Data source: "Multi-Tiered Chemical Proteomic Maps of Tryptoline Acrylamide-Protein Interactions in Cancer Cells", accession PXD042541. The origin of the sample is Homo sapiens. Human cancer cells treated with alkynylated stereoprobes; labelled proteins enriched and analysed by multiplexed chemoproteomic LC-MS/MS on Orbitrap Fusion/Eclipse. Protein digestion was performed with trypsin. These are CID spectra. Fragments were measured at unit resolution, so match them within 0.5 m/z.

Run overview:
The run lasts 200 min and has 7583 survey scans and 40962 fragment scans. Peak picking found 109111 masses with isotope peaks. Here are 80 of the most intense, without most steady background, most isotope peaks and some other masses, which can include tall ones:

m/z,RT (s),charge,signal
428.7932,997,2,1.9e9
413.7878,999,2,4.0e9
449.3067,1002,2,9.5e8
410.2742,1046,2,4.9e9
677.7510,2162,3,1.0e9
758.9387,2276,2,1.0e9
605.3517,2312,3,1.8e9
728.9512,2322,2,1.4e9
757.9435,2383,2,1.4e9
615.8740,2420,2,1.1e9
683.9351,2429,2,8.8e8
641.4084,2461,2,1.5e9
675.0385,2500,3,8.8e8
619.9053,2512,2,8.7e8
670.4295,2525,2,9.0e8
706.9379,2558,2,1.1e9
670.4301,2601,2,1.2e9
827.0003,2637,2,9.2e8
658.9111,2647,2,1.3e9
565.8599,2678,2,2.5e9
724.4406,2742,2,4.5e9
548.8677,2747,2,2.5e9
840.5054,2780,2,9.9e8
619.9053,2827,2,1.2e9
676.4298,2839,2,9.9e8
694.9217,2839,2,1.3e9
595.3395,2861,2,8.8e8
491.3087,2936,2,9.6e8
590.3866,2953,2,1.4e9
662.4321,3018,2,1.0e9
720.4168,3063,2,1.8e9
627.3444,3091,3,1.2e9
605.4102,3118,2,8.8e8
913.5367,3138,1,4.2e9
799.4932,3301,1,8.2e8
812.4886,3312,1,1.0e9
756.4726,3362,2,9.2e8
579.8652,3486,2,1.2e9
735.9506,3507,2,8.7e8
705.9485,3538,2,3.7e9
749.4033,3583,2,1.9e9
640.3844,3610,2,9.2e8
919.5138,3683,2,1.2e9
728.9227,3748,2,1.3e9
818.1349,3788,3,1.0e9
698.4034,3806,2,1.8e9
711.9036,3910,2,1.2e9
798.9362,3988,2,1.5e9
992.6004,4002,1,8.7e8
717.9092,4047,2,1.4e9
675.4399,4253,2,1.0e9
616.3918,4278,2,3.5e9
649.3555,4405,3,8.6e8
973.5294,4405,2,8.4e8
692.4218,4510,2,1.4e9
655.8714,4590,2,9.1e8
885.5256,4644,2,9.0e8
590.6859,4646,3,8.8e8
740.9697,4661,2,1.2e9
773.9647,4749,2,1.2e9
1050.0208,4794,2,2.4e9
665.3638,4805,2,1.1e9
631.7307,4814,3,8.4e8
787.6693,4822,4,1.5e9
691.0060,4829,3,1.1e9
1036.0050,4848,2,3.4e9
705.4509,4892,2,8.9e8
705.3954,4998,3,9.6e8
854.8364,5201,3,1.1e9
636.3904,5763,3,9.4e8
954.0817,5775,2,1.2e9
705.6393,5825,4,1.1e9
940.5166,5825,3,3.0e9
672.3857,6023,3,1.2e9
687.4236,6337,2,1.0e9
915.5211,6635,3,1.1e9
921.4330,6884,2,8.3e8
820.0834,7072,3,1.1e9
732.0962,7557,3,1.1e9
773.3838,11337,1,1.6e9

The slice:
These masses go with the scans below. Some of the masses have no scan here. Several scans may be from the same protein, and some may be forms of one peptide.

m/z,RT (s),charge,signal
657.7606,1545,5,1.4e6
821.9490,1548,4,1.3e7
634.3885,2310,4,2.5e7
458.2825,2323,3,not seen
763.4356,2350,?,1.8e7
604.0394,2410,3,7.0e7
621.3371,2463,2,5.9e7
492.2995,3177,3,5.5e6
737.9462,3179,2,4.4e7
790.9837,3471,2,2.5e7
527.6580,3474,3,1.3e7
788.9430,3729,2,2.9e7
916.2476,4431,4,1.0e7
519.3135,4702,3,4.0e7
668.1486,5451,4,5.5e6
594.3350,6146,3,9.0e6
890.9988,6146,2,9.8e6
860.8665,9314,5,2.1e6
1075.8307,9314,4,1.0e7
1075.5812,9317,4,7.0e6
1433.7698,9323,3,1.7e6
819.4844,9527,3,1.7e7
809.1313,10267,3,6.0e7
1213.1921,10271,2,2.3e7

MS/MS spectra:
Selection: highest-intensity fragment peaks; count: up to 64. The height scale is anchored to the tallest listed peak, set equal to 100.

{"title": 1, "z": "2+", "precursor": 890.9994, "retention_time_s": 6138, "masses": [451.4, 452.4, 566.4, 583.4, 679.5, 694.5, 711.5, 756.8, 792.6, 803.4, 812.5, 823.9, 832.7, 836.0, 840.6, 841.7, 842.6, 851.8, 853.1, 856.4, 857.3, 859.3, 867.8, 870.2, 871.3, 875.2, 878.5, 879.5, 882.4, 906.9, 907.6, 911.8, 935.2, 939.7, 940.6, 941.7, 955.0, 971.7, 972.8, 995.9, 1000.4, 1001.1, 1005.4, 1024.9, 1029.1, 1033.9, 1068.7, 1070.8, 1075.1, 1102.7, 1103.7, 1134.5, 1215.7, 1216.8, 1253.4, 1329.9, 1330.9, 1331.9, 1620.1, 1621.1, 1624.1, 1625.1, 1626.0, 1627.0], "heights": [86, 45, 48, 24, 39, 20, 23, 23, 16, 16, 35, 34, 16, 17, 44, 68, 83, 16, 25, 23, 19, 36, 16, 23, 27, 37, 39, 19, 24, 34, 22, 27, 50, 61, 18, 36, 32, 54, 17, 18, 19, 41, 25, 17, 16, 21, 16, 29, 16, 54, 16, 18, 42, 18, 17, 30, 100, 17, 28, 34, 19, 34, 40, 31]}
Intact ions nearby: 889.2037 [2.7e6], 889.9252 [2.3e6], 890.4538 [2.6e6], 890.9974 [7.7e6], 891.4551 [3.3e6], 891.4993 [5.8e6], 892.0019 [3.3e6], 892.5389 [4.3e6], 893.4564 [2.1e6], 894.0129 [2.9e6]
ID: (+304.21)-FMQEVYLDK(+304.21) (99%)
From: Guanine nucleotide-binding protein-like 3-like protein (GNL3L, Q9NVN8)
Peak assignments:
mz,ion
451.4,y1
566.4,y2
583.4,b2
679.5,y3
694.5,b3-NH3
711.5,b3
840.6,b4
842.6,y4
882.4,precursor-H2O^2
939.7,b5
940.6,b5 M+1
941.7,y5
1070.8,y6
1102.7,b6
1103.7,b6 M+1
1215.7,b7
1216.8,b7 M+1
1329.9,y8
1330.9,b8
1331.9,b8 M+1

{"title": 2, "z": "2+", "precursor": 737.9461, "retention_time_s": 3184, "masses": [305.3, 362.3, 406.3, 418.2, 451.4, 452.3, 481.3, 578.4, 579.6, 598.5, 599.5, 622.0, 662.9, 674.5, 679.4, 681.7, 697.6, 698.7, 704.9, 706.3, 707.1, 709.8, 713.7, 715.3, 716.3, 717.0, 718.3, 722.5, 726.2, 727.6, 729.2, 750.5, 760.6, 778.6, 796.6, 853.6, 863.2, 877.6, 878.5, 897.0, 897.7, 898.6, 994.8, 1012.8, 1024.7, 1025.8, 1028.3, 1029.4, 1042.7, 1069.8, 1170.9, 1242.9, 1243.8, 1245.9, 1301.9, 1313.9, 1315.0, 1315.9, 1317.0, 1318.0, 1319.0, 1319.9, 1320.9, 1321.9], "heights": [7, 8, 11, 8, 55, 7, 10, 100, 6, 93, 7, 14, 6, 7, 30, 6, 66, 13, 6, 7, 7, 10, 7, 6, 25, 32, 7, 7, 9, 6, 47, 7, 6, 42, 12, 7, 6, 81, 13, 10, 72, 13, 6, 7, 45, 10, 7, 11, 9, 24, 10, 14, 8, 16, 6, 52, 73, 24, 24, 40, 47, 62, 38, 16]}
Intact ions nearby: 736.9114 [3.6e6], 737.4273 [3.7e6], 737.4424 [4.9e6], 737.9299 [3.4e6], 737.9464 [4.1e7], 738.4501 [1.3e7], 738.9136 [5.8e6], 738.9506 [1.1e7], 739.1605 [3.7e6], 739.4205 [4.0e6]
ID: (+304.21)-TGDTVVFK(+304.21) (99%)
From: Malonate--CoA ligase ACSF3, mitochondrial (ACSF3, Q4G176)
Peak assignments:
mz,ion
406.3,b1
451.4,y1
452.3,y1 M+1
578.4,b3
579.6,b3 M+1
598.5,y2
599.5,y2 M+1
679.4,b4
697.6,y3
698.7,y3 M+1
729.2,precursor-H2O^2
750.5,a5
760.6,b5-H2O
778.6,b5
796.6,y4
877.6,b6
878.5,b6 M+1
897.7,y5
898.6,y5 M+1
994.8,y6-H2O
1012.8,y6
1024.7,b7
1025.8,b7 M+1
1069.8,y7

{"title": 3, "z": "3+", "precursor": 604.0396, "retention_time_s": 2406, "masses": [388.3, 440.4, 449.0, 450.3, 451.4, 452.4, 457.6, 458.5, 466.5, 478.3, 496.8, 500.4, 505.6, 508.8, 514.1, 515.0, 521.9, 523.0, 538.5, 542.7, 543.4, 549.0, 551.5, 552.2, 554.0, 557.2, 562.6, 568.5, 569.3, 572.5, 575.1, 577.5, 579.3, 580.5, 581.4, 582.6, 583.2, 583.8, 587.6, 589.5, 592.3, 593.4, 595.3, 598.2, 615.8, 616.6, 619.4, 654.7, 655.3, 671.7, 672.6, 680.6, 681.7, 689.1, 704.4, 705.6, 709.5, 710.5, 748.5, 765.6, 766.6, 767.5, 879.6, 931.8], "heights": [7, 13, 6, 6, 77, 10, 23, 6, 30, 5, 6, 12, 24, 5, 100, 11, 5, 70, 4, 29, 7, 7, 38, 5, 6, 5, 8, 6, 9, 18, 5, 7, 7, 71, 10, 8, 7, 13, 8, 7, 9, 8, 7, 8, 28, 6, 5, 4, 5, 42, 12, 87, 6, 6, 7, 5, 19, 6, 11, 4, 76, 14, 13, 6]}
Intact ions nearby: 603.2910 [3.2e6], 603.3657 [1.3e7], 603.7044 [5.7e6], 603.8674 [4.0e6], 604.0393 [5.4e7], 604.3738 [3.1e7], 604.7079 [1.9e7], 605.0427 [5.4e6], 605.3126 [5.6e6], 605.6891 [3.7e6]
ID: K(+304.21)ATVNLLGEEK(+304.21) (75%); alternatively (+304.21)-KATVNLLGEEK(+304.21) (20%)
The fragments leave the site open.
From: Receptor expression-enhancing protein 5 (REEP5, Q00765)
Peak assignments (best match):
mz,ion
440.4,y5^2
451.4,y1
452.4,y1 M+1
457.6,b6-H2O^2
466.5,b6^2
514.1,b7-H2O^2
523.0,b7^2
542.7,b8-H2O^2
551.5,b8^2
554.0,y7^2
577.5,a3
580.5,y2
581.4,y2 M+1
598.2,precursor-H2O^3
615.8,b9^2
671.7,b10-H2O^2
680.6,b10^2
709.5,y3
710.5,y3 M+1
748.5,y4-H2O
766.6,y4
767.5,y4 M+1
879.6,y5
931.8,b6

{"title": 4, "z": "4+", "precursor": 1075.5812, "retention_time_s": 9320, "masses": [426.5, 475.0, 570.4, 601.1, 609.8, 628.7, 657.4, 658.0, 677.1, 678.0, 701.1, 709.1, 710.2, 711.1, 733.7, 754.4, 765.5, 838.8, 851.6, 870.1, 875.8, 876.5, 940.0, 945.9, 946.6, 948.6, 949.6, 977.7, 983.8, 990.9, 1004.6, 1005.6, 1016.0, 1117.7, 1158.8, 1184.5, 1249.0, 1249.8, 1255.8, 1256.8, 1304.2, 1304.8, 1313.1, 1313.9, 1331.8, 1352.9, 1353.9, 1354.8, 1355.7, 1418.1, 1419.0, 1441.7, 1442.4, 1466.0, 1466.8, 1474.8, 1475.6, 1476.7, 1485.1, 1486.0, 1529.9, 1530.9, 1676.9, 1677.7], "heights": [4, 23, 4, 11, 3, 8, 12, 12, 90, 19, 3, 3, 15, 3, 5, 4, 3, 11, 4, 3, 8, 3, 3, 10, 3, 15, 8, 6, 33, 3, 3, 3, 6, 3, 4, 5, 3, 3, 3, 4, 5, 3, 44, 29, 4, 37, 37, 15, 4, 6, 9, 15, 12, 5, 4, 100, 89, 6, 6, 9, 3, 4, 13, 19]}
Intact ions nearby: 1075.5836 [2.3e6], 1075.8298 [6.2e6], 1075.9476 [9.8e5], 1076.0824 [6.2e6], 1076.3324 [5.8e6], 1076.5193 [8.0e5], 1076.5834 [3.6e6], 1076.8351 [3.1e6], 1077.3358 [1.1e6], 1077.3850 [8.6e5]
ID: (+304.21)-LEVSVDGLTLSPDPEERPGAEGAPLLPPPLPPPSPPGSGR (90%)
From: Golgi resident protein GCP60 (ACBD3, Q9H3P7)
Peak assignments:
mz,ion
426.5,y9^2
475.0,y10^2
570.4,y6
657.4,y7
677.1,y14^2
710.2,b11^2
754.4,y8
838.8,y17^2
851.6,y9
948.6,y10
949.6,y10 M+1
1004.6,b7
1117.7,b8
1158.8,y12
1249.0,b21^2
1255.8,y13
1313.1,b23^2
1331.8,b10
1352.9,y14
1353.9,y14 M+1
1418.1,b25^2
1419.0,b11
1441.7,y29^2
1466.0,y15
1466.8,y15 M+1
1474.8,b26^2
1485.1,y30^2
1676.9,b30^2 or y34^2

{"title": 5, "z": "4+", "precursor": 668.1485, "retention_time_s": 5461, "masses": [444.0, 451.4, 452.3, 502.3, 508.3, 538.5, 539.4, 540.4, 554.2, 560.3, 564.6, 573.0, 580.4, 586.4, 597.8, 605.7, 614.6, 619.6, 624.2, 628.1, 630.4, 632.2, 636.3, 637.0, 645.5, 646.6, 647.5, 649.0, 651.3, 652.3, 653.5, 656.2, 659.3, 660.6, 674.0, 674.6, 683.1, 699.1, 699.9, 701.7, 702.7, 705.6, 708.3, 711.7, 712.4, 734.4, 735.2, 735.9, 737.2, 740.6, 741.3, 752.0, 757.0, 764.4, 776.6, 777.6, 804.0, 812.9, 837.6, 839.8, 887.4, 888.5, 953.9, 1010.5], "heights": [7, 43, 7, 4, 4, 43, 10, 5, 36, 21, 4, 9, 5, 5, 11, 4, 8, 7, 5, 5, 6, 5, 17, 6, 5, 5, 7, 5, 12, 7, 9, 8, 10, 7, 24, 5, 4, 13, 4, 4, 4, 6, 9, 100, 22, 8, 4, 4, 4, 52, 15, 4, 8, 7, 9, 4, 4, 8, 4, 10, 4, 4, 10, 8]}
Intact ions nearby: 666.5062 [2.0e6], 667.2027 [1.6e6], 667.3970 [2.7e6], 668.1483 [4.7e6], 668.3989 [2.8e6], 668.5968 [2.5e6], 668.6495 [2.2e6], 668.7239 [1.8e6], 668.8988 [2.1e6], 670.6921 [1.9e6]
ID: (+304.21)-LEGPGEQETK(+304.21)LDLISK(+304.21) (99%)
From: Equilibrative nucleoside transporter 1 (SLC29A1, Q99808)
Peak assignments:
mz,ion
451.4,y1
452.3,y1 M+1
538.5,y2
539.4,y2 M+1
573.0,b8^2
651.3,y3
764.4,y4
839.8,b10^2
953.9,b12^2

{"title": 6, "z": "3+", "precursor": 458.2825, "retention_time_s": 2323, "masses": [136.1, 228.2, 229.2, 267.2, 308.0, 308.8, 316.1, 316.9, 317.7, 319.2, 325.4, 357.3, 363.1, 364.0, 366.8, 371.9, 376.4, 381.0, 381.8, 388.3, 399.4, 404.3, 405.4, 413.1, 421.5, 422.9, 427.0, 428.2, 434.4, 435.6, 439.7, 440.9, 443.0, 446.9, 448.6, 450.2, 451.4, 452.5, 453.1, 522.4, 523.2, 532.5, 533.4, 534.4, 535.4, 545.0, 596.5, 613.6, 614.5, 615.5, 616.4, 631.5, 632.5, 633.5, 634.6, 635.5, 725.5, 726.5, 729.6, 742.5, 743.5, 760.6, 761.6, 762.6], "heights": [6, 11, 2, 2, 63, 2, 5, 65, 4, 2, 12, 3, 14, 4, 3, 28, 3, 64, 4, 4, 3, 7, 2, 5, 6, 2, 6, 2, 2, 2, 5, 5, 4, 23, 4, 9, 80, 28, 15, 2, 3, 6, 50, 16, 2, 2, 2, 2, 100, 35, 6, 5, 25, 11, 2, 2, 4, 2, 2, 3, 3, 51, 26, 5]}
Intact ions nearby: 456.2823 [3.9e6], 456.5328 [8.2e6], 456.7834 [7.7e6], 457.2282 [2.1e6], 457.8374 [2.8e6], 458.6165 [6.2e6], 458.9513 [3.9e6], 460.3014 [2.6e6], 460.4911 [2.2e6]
ID: not identified

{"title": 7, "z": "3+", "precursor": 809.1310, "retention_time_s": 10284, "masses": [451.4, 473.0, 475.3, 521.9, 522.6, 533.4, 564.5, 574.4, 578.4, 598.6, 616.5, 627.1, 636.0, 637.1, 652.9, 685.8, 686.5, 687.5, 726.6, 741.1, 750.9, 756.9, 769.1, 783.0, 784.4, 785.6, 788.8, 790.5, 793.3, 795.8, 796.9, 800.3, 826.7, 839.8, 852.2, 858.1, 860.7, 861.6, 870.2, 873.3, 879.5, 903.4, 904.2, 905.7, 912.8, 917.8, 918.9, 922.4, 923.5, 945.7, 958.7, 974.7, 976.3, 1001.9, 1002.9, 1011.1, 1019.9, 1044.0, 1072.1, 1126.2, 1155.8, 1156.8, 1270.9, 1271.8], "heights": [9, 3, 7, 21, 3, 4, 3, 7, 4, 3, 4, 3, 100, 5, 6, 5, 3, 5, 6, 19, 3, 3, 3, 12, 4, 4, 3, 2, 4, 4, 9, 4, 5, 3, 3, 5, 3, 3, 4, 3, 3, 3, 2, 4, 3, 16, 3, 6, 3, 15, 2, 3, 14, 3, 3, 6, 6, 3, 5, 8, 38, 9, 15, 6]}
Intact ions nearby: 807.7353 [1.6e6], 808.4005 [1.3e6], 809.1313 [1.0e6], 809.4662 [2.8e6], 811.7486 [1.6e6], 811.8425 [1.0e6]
ID: (+304.21)-DLPSLDPLPPYILAEAQLR (90%)
From: Cytoplasmic tRNA 2-thiolation protein 2 (CTU2, Q2VPK5)
Peak assignments:
mz,ion
521.9,b7^2
533.4,b2
616.5,y5
636.0,y11^2
687.5,y6
741.1,y13^2
917.8,a6
945.7,b6
1155.8,b8
1156.8,b8 M+1
1270.9,y11
1271.8,y11 M+1

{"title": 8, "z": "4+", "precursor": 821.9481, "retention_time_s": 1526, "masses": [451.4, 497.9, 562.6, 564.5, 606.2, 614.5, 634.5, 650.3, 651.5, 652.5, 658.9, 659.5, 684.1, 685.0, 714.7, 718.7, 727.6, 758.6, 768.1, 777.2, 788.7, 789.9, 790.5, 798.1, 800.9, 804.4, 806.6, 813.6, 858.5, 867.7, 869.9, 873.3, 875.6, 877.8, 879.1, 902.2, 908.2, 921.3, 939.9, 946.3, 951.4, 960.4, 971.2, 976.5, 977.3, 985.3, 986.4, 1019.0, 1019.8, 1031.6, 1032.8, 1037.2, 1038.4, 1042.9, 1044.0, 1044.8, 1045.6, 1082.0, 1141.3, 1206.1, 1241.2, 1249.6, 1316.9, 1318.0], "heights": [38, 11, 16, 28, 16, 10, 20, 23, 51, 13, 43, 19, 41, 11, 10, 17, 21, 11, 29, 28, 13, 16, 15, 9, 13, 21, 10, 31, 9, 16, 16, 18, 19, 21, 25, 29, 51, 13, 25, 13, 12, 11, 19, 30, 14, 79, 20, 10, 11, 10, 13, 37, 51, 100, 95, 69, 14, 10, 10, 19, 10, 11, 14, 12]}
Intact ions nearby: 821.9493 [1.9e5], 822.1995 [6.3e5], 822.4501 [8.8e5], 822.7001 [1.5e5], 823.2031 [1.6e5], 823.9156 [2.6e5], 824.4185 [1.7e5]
ID: (+304.21)-AGK(+304.21)EESGVSVSNSQPTNESHSIK(+304.21) (99%)
From: Equilibrative nucleoside transporter 1 (SLC29A1, Q99808)
Peak assignments:
mz,ion
451.4,y1
497.9,b4^2
562.6,b5^2
564.5,y2
606.2,b6^2
651.5,y3
652.5,y3 M+1
658.9,y9^2
684.1,b8^2
727.6,b9^2
777.2,b10^2
788.7,y4
875.6,y5
877.8,b12^2
921.3,b13^2
960.4,y15^2
985.3,b14^2
1038.4,y17^2
1082.0,y18^2
1141.3,b17^2
1206.1,b18^2
1249.6,b19^2
1316.9,y9

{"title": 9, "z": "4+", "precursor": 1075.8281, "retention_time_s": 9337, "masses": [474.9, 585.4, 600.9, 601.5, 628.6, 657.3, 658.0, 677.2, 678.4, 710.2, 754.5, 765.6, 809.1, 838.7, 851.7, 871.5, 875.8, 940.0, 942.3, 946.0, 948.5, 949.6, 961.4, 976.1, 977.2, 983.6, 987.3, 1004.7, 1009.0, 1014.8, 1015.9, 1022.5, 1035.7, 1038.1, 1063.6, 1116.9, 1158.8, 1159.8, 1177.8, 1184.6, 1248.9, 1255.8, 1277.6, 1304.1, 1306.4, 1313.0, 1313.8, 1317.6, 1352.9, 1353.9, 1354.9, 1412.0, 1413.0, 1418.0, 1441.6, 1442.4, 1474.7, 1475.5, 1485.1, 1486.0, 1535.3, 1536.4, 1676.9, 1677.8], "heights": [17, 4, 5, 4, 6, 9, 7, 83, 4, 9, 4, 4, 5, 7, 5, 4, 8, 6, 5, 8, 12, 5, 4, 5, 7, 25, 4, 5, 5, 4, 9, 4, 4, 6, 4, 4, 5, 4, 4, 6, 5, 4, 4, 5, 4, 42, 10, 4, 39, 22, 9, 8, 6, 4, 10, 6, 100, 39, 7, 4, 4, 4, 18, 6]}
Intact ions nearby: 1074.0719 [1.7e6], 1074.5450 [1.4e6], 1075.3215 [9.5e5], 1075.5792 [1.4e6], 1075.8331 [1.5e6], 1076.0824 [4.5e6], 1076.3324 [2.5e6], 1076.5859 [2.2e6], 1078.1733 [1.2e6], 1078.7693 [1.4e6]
ID: (+304.21)-LEVSVDGLTLSPDPEER(+0.98)PGAEGAPLLPPPLPPPSPPGSGR (25%)
From: Golgi resident protein GCP60 (ACBD3, Q9H3P7), if the peptide is right
Peak assignments:
mz,ion
474.9,y10^2
657.3,y7
677.2,y14^2
710.2,b11^2
754.5,y8
838.7,y17^2
948.5,y10
949.6,y10 M+1
1004.7,b7
1255.8,y13
1277.6,b22^2
1313.0,b23^2
1352.9,y14
1353.9,y14 M+1
1441.6,y29^2
1474.7,b26^2
1676.9,b30^2

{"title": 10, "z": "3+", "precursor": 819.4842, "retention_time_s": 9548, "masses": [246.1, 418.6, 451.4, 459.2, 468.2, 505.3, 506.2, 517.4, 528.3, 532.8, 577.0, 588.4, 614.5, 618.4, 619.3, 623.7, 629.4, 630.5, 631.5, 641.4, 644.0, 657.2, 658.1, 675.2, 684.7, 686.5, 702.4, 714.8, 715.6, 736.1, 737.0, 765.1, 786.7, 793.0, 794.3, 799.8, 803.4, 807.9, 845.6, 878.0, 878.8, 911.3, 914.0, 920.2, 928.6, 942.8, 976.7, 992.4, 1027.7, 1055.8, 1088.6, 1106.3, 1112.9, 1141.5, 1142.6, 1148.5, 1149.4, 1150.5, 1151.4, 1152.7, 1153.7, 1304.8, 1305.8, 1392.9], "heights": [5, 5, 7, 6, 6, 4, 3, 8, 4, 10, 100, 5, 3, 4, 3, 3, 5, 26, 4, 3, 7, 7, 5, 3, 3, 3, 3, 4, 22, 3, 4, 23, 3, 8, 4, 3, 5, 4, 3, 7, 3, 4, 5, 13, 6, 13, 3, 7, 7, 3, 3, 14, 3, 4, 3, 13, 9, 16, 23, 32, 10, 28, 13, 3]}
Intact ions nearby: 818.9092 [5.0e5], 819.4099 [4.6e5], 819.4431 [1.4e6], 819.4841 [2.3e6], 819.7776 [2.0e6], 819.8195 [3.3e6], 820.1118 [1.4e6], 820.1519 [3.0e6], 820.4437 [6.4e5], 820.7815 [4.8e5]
ID: (+304.21)-K(+304.21)VVEYSDVILEVLDAR (99%)
From: Guanine nucleotide-binding protein-like 3-like protein (GNL3L, Q9NVN8)
Peak assignments:
mz,ion
246.1,y2
532.8,b4^2
614.5,b5^2
702.4,y6
715.6,b7^2
765.1,b8^2
878.0,b10^2
928.6,y8
942.8,b11^2
1027.7,y9
1106.3,b14^2
1392.9,y12

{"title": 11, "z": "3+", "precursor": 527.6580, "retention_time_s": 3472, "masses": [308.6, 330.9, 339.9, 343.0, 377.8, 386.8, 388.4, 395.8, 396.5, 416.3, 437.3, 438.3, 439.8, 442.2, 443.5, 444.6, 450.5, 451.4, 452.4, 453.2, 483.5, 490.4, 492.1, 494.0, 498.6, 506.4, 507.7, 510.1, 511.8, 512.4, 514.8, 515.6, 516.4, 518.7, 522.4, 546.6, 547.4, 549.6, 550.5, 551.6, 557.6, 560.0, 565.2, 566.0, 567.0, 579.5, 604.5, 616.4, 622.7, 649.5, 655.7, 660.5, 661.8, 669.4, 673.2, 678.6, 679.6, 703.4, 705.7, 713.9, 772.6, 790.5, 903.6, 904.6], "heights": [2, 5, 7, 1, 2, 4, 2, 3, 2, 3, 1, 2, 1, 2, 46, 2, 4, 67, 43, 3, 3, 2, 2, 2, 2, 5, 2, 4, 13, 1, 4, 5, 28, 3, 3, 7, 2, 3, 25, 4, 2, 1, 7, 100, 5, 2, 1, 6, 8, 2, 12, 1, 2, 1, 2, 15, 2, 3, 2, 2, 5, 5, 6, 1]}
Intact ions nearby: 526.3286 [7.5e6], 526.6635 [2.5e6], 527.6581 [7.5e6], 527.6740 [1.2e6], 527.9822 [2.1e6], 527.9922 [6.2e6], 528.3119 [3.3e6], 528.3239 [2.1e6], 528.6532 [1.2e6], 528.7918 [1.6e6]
ID: (+304.21)-DPVSSLQVK(+304.21) (99%)
From: NADH dehydrogenase [ubiquinone] 1 alpha subcomplex assembly factor 4 (NDUFAF4, Q9P032)
Peak assignments:
mz,ion
395.8,b5^2
443.5,b6-H2O^2
451.4,y1
483.5,y6^2
516.4,b7^2
550.5,y2
551.6,y2 M+1
566.0,b8^2
616.4,b3
678.6,y3
679.6,y3 M+1
703.4,b4
790.5,b5
903.6,b6
904.6,b6 M+1

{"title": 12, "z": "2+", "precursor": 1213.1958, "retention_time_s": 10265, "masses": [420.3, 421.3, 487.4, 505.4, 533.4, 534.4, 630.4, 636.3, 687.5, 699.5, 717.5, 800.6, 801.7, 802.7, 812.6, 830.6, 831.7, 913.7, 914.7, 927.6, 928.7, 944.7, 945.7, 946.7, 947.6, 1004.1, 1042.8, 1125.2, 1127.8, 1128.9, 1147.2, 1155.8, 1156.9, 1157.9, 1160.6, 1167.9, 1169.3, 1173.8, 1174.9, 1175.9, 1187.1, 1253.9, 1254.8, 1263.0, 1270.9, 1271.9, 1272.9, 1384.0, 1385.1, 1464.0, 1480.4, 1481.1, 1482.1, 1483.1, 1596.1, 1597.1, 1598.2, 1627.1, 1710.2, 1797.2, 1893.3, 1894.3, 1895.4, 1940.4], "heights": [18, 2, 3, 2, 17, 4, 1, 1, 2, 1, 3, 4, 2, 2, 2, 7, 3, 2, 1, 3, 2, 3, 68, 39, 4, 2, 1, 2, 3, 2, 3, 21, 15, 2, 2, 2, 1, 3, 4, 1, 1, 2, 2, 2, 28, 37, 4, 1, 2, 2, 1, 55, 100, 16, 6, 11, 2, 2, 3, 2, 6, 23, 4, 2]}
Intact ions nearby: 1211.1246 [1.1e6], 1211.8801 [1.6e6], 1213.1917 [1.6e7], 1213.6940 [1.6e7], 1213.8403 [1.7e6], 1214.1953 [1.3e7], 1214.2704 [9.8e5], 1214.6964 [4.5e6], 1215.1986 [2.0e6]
Same neutral mass as scan 7, in a different charge state and at about the same time. The peaks in common include scan 7's b2, b6, b8, y6 and y11.
ID: (+304.21)-DLPSLDPLPPYILAEAQLR (99%)
From: Cytoplasmic tRNA 2-thiolation protein 2 (CTU2, Q2VPK5)
Peak assignments:
mz,ion
420.3,b1
421.3,b1 M+1
487.4,y4
505.4,a2
533.4,b2
534.4,b2 M+1
687.5,y6
717.5,b4
800.6,y7
801.7,y7 M+1
802.7,a5
812.6,b5-H2O
830.6,b5
831.7,b5 M+1
913.7,y8
914.7,y8 M+1
927.6,b6-H2O
928.7,b6-H2O M+1
945.7,b6
946.7,b6 M+1
1127.8,a8
1155.8,b8
1156.9,b8 M+1
1173.8,y10
1253.9,y11-NH3
1254.8,y11-NH3 M+1
1270.9,y11
1481.1,y13
1596.1,y14
1893.3,y17

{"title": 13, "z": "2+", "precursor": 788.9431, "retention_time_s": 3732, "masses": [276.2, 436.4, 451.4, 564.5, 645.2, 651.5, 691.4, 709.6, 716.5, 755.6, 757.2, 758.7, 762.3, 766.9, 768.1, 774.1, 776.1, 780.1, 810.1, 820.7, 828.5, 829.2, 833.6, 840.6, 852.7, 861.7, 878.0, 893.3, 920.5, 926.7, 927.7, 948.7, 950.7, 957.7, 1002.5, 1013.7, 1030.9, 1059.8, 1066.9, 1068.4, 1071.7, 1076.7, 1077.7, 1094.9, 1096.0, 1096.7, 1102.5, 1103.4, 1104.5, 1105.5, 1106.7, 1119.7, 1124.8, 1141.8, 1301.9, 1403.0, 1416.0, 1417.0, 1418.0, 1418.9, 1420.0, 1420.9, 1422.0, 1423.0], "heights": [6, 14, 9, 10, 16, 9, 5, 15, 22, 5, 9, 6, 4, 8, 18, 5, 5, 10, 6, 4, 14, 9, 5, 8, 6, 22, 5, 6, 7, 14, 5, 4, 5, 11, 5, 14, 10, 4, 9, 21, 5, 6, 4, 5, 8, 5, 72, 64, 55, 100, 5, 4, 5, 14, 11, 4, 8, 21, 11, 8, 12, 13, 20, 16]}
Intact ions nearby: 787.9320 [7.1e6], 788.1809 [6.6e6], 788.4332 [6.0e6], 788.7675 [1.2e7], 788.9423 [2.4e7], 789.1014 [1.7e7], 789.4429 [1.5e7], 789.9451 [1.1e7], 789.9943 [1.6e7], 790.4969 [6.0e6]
ID: (+304.21)-MQSPIPLTETR (99%)
From: Cytoplasmic tRNA 2-thiolation protein 2 (CTU2, Q2VPK5)
Peak assignments:
mz,ion
276.2,y2
436.4,b1
564.5,b2
651.5,b3
716.5,y6
780.1,precursor-H2O^2
833.6,a5
861.7,b5
926.7,y8
927.7,y8 M+1
1013.7,y9
1071.7,b7
1124.8,y10-NH3
1141.8,y10
1301.9,b9
1403.0,b10

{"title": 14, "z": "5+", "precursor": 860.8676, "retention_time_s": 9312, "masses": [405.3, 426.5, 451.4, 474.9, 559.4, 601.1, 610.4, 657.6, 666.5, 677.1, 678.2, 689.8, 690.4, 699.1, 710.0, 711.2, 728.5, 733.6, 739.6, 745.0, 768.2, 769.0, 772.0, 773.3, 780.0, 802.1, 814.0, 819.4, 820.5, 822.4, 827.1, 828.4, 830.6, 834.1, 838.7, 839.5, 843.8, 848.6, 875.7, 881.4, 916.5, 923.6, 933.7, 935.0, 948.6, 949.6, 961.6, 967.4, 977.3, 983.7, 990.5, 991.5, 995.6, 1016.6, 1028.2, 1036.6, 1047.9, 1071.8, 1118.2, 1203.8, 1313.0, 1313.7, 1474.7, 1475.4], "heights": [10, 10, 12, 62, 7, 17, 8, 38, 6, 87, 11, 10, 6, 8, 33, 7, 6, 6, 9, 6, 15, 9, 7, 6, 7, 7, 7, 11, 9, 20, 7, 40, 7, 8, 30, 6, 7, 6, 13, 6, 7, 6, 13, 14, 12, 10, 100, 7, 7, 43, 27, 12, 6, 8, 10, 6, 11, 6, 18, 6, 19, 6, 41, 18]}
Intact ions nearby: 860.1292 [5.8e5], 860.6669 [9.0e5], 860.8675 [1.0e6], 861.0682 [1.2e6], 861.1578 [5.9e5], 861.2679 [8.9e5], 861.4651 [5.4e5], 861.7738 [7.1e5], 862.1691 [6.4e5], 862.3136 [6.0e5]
ID: (+304.21)-LEVSVDGLTLSPDPEERPGAEGAPLLPPPLPPPSPPGSGR as its M+1 isotope (60%)
From: Golgi resident protein GCP60 (ACBD3, Q9H3P7), if the peptide is right
Peak assignments:
mz,ion
426.5,y9^2
474.9,y10^2
657.6,y7
677.1,y14^2
710.0,b11^2
838.7,y17^2
948.6,y10
961.6,y29^3
990.5,y30^3
1028.2,y31^3
1313.0,b23^2
1313.7,b10-H2O
1474.7,b26^2

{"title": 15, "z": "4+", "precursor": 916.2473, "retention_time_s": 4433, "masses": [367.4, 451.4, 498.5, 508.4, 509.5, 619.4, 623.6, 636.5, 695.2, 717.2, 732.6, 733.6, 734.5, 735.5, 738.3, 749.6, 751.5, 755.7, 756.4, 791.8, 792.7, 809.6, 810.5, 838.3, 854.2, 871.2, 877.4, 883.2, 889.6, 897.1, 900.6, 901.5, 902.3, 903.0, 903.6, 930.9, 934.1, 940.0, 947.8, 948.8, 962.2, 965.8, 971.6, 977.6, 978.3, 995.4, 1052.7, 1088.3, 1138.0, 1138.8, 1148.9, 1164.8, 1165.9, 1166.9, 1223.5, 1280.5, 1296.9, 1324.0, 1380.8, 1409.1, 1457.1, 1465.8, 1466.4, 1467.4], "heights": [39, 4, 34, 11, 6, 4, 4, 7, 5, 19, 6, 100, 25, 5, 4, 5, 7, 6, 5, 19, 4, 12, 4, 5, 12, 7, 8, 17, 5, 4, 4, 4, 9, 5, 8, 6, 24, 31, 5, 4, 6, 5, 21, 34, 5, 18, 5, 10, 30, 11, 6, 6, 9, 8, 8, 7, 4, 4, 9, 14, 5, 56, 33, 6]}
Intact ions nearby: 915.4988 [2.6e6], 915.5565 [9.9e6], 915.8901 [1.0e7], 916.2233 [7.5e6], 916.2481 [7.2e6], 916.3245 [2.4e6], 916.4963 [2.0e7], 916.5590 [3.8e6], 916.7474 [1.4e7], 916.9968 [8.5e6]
ID: (+304.21)-EK(+304.21)EPPGWGQGQGEGEVGNNSLGLPQGK(+304.21) (99%)
From: Transcription factor IIIB 50 kDa subunit (BRF2, Q9HAW0)
Peak assignments:
mz,ion
367.4,y4^2
451.4,y1
498.5,b3^2
508.4,y2
619.4,y3-NH3
636.5,y3
717.2,b7^2
733.6,y4
734.5,y4 M+1
902.3,y15^2 or b11^2
903.6,y6
977.6,b3-H2O
995.4,b13^2
1088.3,b15^2
1138.0,b16^2
1165.9,b17^2
1324.0,b20^2
1409.1,b22^2

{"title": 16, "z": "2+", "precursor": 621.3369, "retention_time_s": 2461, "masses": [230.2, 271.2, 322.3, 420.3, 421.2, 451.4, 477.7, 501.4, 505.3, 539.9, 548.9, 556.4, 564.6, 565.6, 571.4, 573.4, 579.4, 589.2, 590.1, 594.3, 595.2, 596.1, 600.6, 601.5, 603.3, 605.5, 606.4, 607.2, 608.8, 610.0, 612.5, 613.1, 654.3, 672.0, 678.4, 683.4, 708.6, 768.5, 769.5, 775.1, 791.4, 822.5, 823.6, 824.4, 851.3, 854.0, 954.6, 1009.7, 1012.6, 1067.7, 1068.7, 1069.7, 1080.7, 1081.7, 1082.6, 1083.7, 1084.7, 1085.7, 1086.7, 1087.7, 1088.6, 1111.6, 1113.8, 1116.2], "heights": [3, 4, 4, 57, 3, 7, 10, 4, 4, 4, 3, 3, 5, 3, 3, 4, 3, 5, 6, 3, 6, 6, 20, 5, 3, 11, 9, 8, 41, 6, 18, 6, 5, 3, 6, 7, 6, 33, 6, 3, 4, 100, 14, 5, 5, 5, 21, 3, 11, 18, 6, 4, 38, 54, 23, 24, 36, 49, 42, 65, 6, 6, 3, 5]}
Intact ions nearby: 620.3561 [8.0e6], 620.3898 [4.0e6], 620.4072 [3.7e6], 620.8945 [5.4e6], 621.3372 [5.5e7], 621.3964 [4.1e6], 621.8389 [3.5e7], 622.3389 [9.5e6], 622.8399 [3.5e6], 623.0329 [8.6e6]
ID: (+304.21)-DGQYWIR (95%)
From: Malonate--CoA ligase ACSF3, mitochondrial (ACSF3, Q4G176)
Peak assignments:
mz,ion
271.2,y2-NH3
420.3,b1
421.2,b1 M+1
605.5,b3
612.5,precursor-H2O^2
768.5,b4
769.5,b4 M+1
822.5,y6
823.6,y6 M+1
954.6,b5
1067.7,b6
1068.7,b6 M+1

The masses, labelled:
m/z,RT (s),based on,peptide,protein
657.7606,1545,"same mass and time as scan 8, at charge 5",(+304.21)-AGK(+304.21)EESGVSVSNSQPTNESHSIK(+304.21),SLC29A1
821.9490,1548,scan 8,(+304.21)-AGK(+304.21)EESGVSVSNSQPTNESHSIK(+304.21),SLC29A1
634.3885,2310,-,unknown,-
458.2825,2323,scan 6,unknown,-
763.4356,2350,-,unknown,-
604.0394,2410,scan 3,K(+304.21)ATVNLLGEEK(+304.21) (site uncertain),REEP5
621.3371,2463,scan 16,(+304.21)-DGQYWIR,ACSF3
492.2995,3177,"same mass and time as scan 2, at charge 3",(+304.21)-TGDTVVFK(+304.21),ACSF3
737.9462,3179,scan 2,(+304.21)-TGDTVVFK(+304.21),ACSF3
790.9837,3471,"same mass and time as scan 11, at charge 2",(+304.21)-DPVSSLQVK(+304.21),NDUFAF4
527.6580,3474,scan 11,(+304.21)-DPVSSLQVK(+304.21),NDUFAF4
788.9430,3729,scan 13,(+304.21)-MQSPIPLTETR,CTU2
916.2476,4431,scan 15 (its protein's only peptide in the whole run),(+304.21)-EK(+304.21)EPPGWGQGQGEGEVGNNSLGLPQGK(+304.21),BRF2 (rests on one peptide)
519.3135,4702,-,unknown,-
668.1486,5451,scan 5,(+304.21)-LEGPGEQETK(+304.21)LDLISK(+304.21),SLC29A1
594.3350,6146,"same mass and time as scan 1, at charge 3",(+304.21)-FMQEVYLDK(+304.21),GNL3L
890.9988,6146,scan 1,(+304.21)-FMQEVYLDK(+304.21),GNL3L
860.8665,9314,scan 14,(+304.21)-LEVSVDGLTLSPDPEERPGAEGAPLLPPPLPPPSPPGSGR as its M+1 isotope (uncertain),"ACBD3, if the peptide is right"
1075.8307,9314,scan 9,(+304.21)-LEVSVDGLTLSPDPEER(+0.98)PGAEGAPLLPPPLPPPSPPGSGR (only a guess),"ACBD3, if the peptide is right"
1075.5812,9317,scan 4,(+304.21)-LEVSVDGLTLSPDPEERPGAEGAPLLPPPLPPPSPPGSGR,ACBD3
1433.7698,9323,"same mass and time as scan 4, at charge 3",(+304.21)-LEVSVDGLTLSPDPEERPGAEGAPLLPPPLPPPSPPGSGR,ACBD3
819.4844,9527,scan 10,(+304.21)-K(+304.21)VVEYSDVILEVLDAR,GNL3L
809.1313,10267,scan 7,(+304.21)-DLPSLDPLPPYILAEAQLR,CTU2
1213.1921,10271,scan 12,(+304.21)-DLPSLDPLPPYILAEAQLR,CTU2

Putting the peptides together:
- Scans 1 and 10: 2 peptides of Guanine nucleotide-binding protein-like 3-like protein (GNL3L, Q9NVN8). These scans cover residues 130-145 and 289-297 of its 582 residues.
- Scans 2 and 16: 2 peptides of Malonate--CoA ligase ACSF3, mitochondrial (ACSF3, Q4G176). These scans cover residues 455-469 of its 576 residues.
- Scans 5 and 8: 2 peptides of Equilibrative nucleoside transporter 1 (SLC29A1, Q99808). These scans cover residues 240-255 and 261-283 of its 456 residues.
- Scans 7, 12 and 13: 2 peptides of Cytoplasmic tRNA 2-thiolation protein 2 (CTU2, Q2VPK5). These scans cover residues 417-427 and 472-490 of its 515 residues.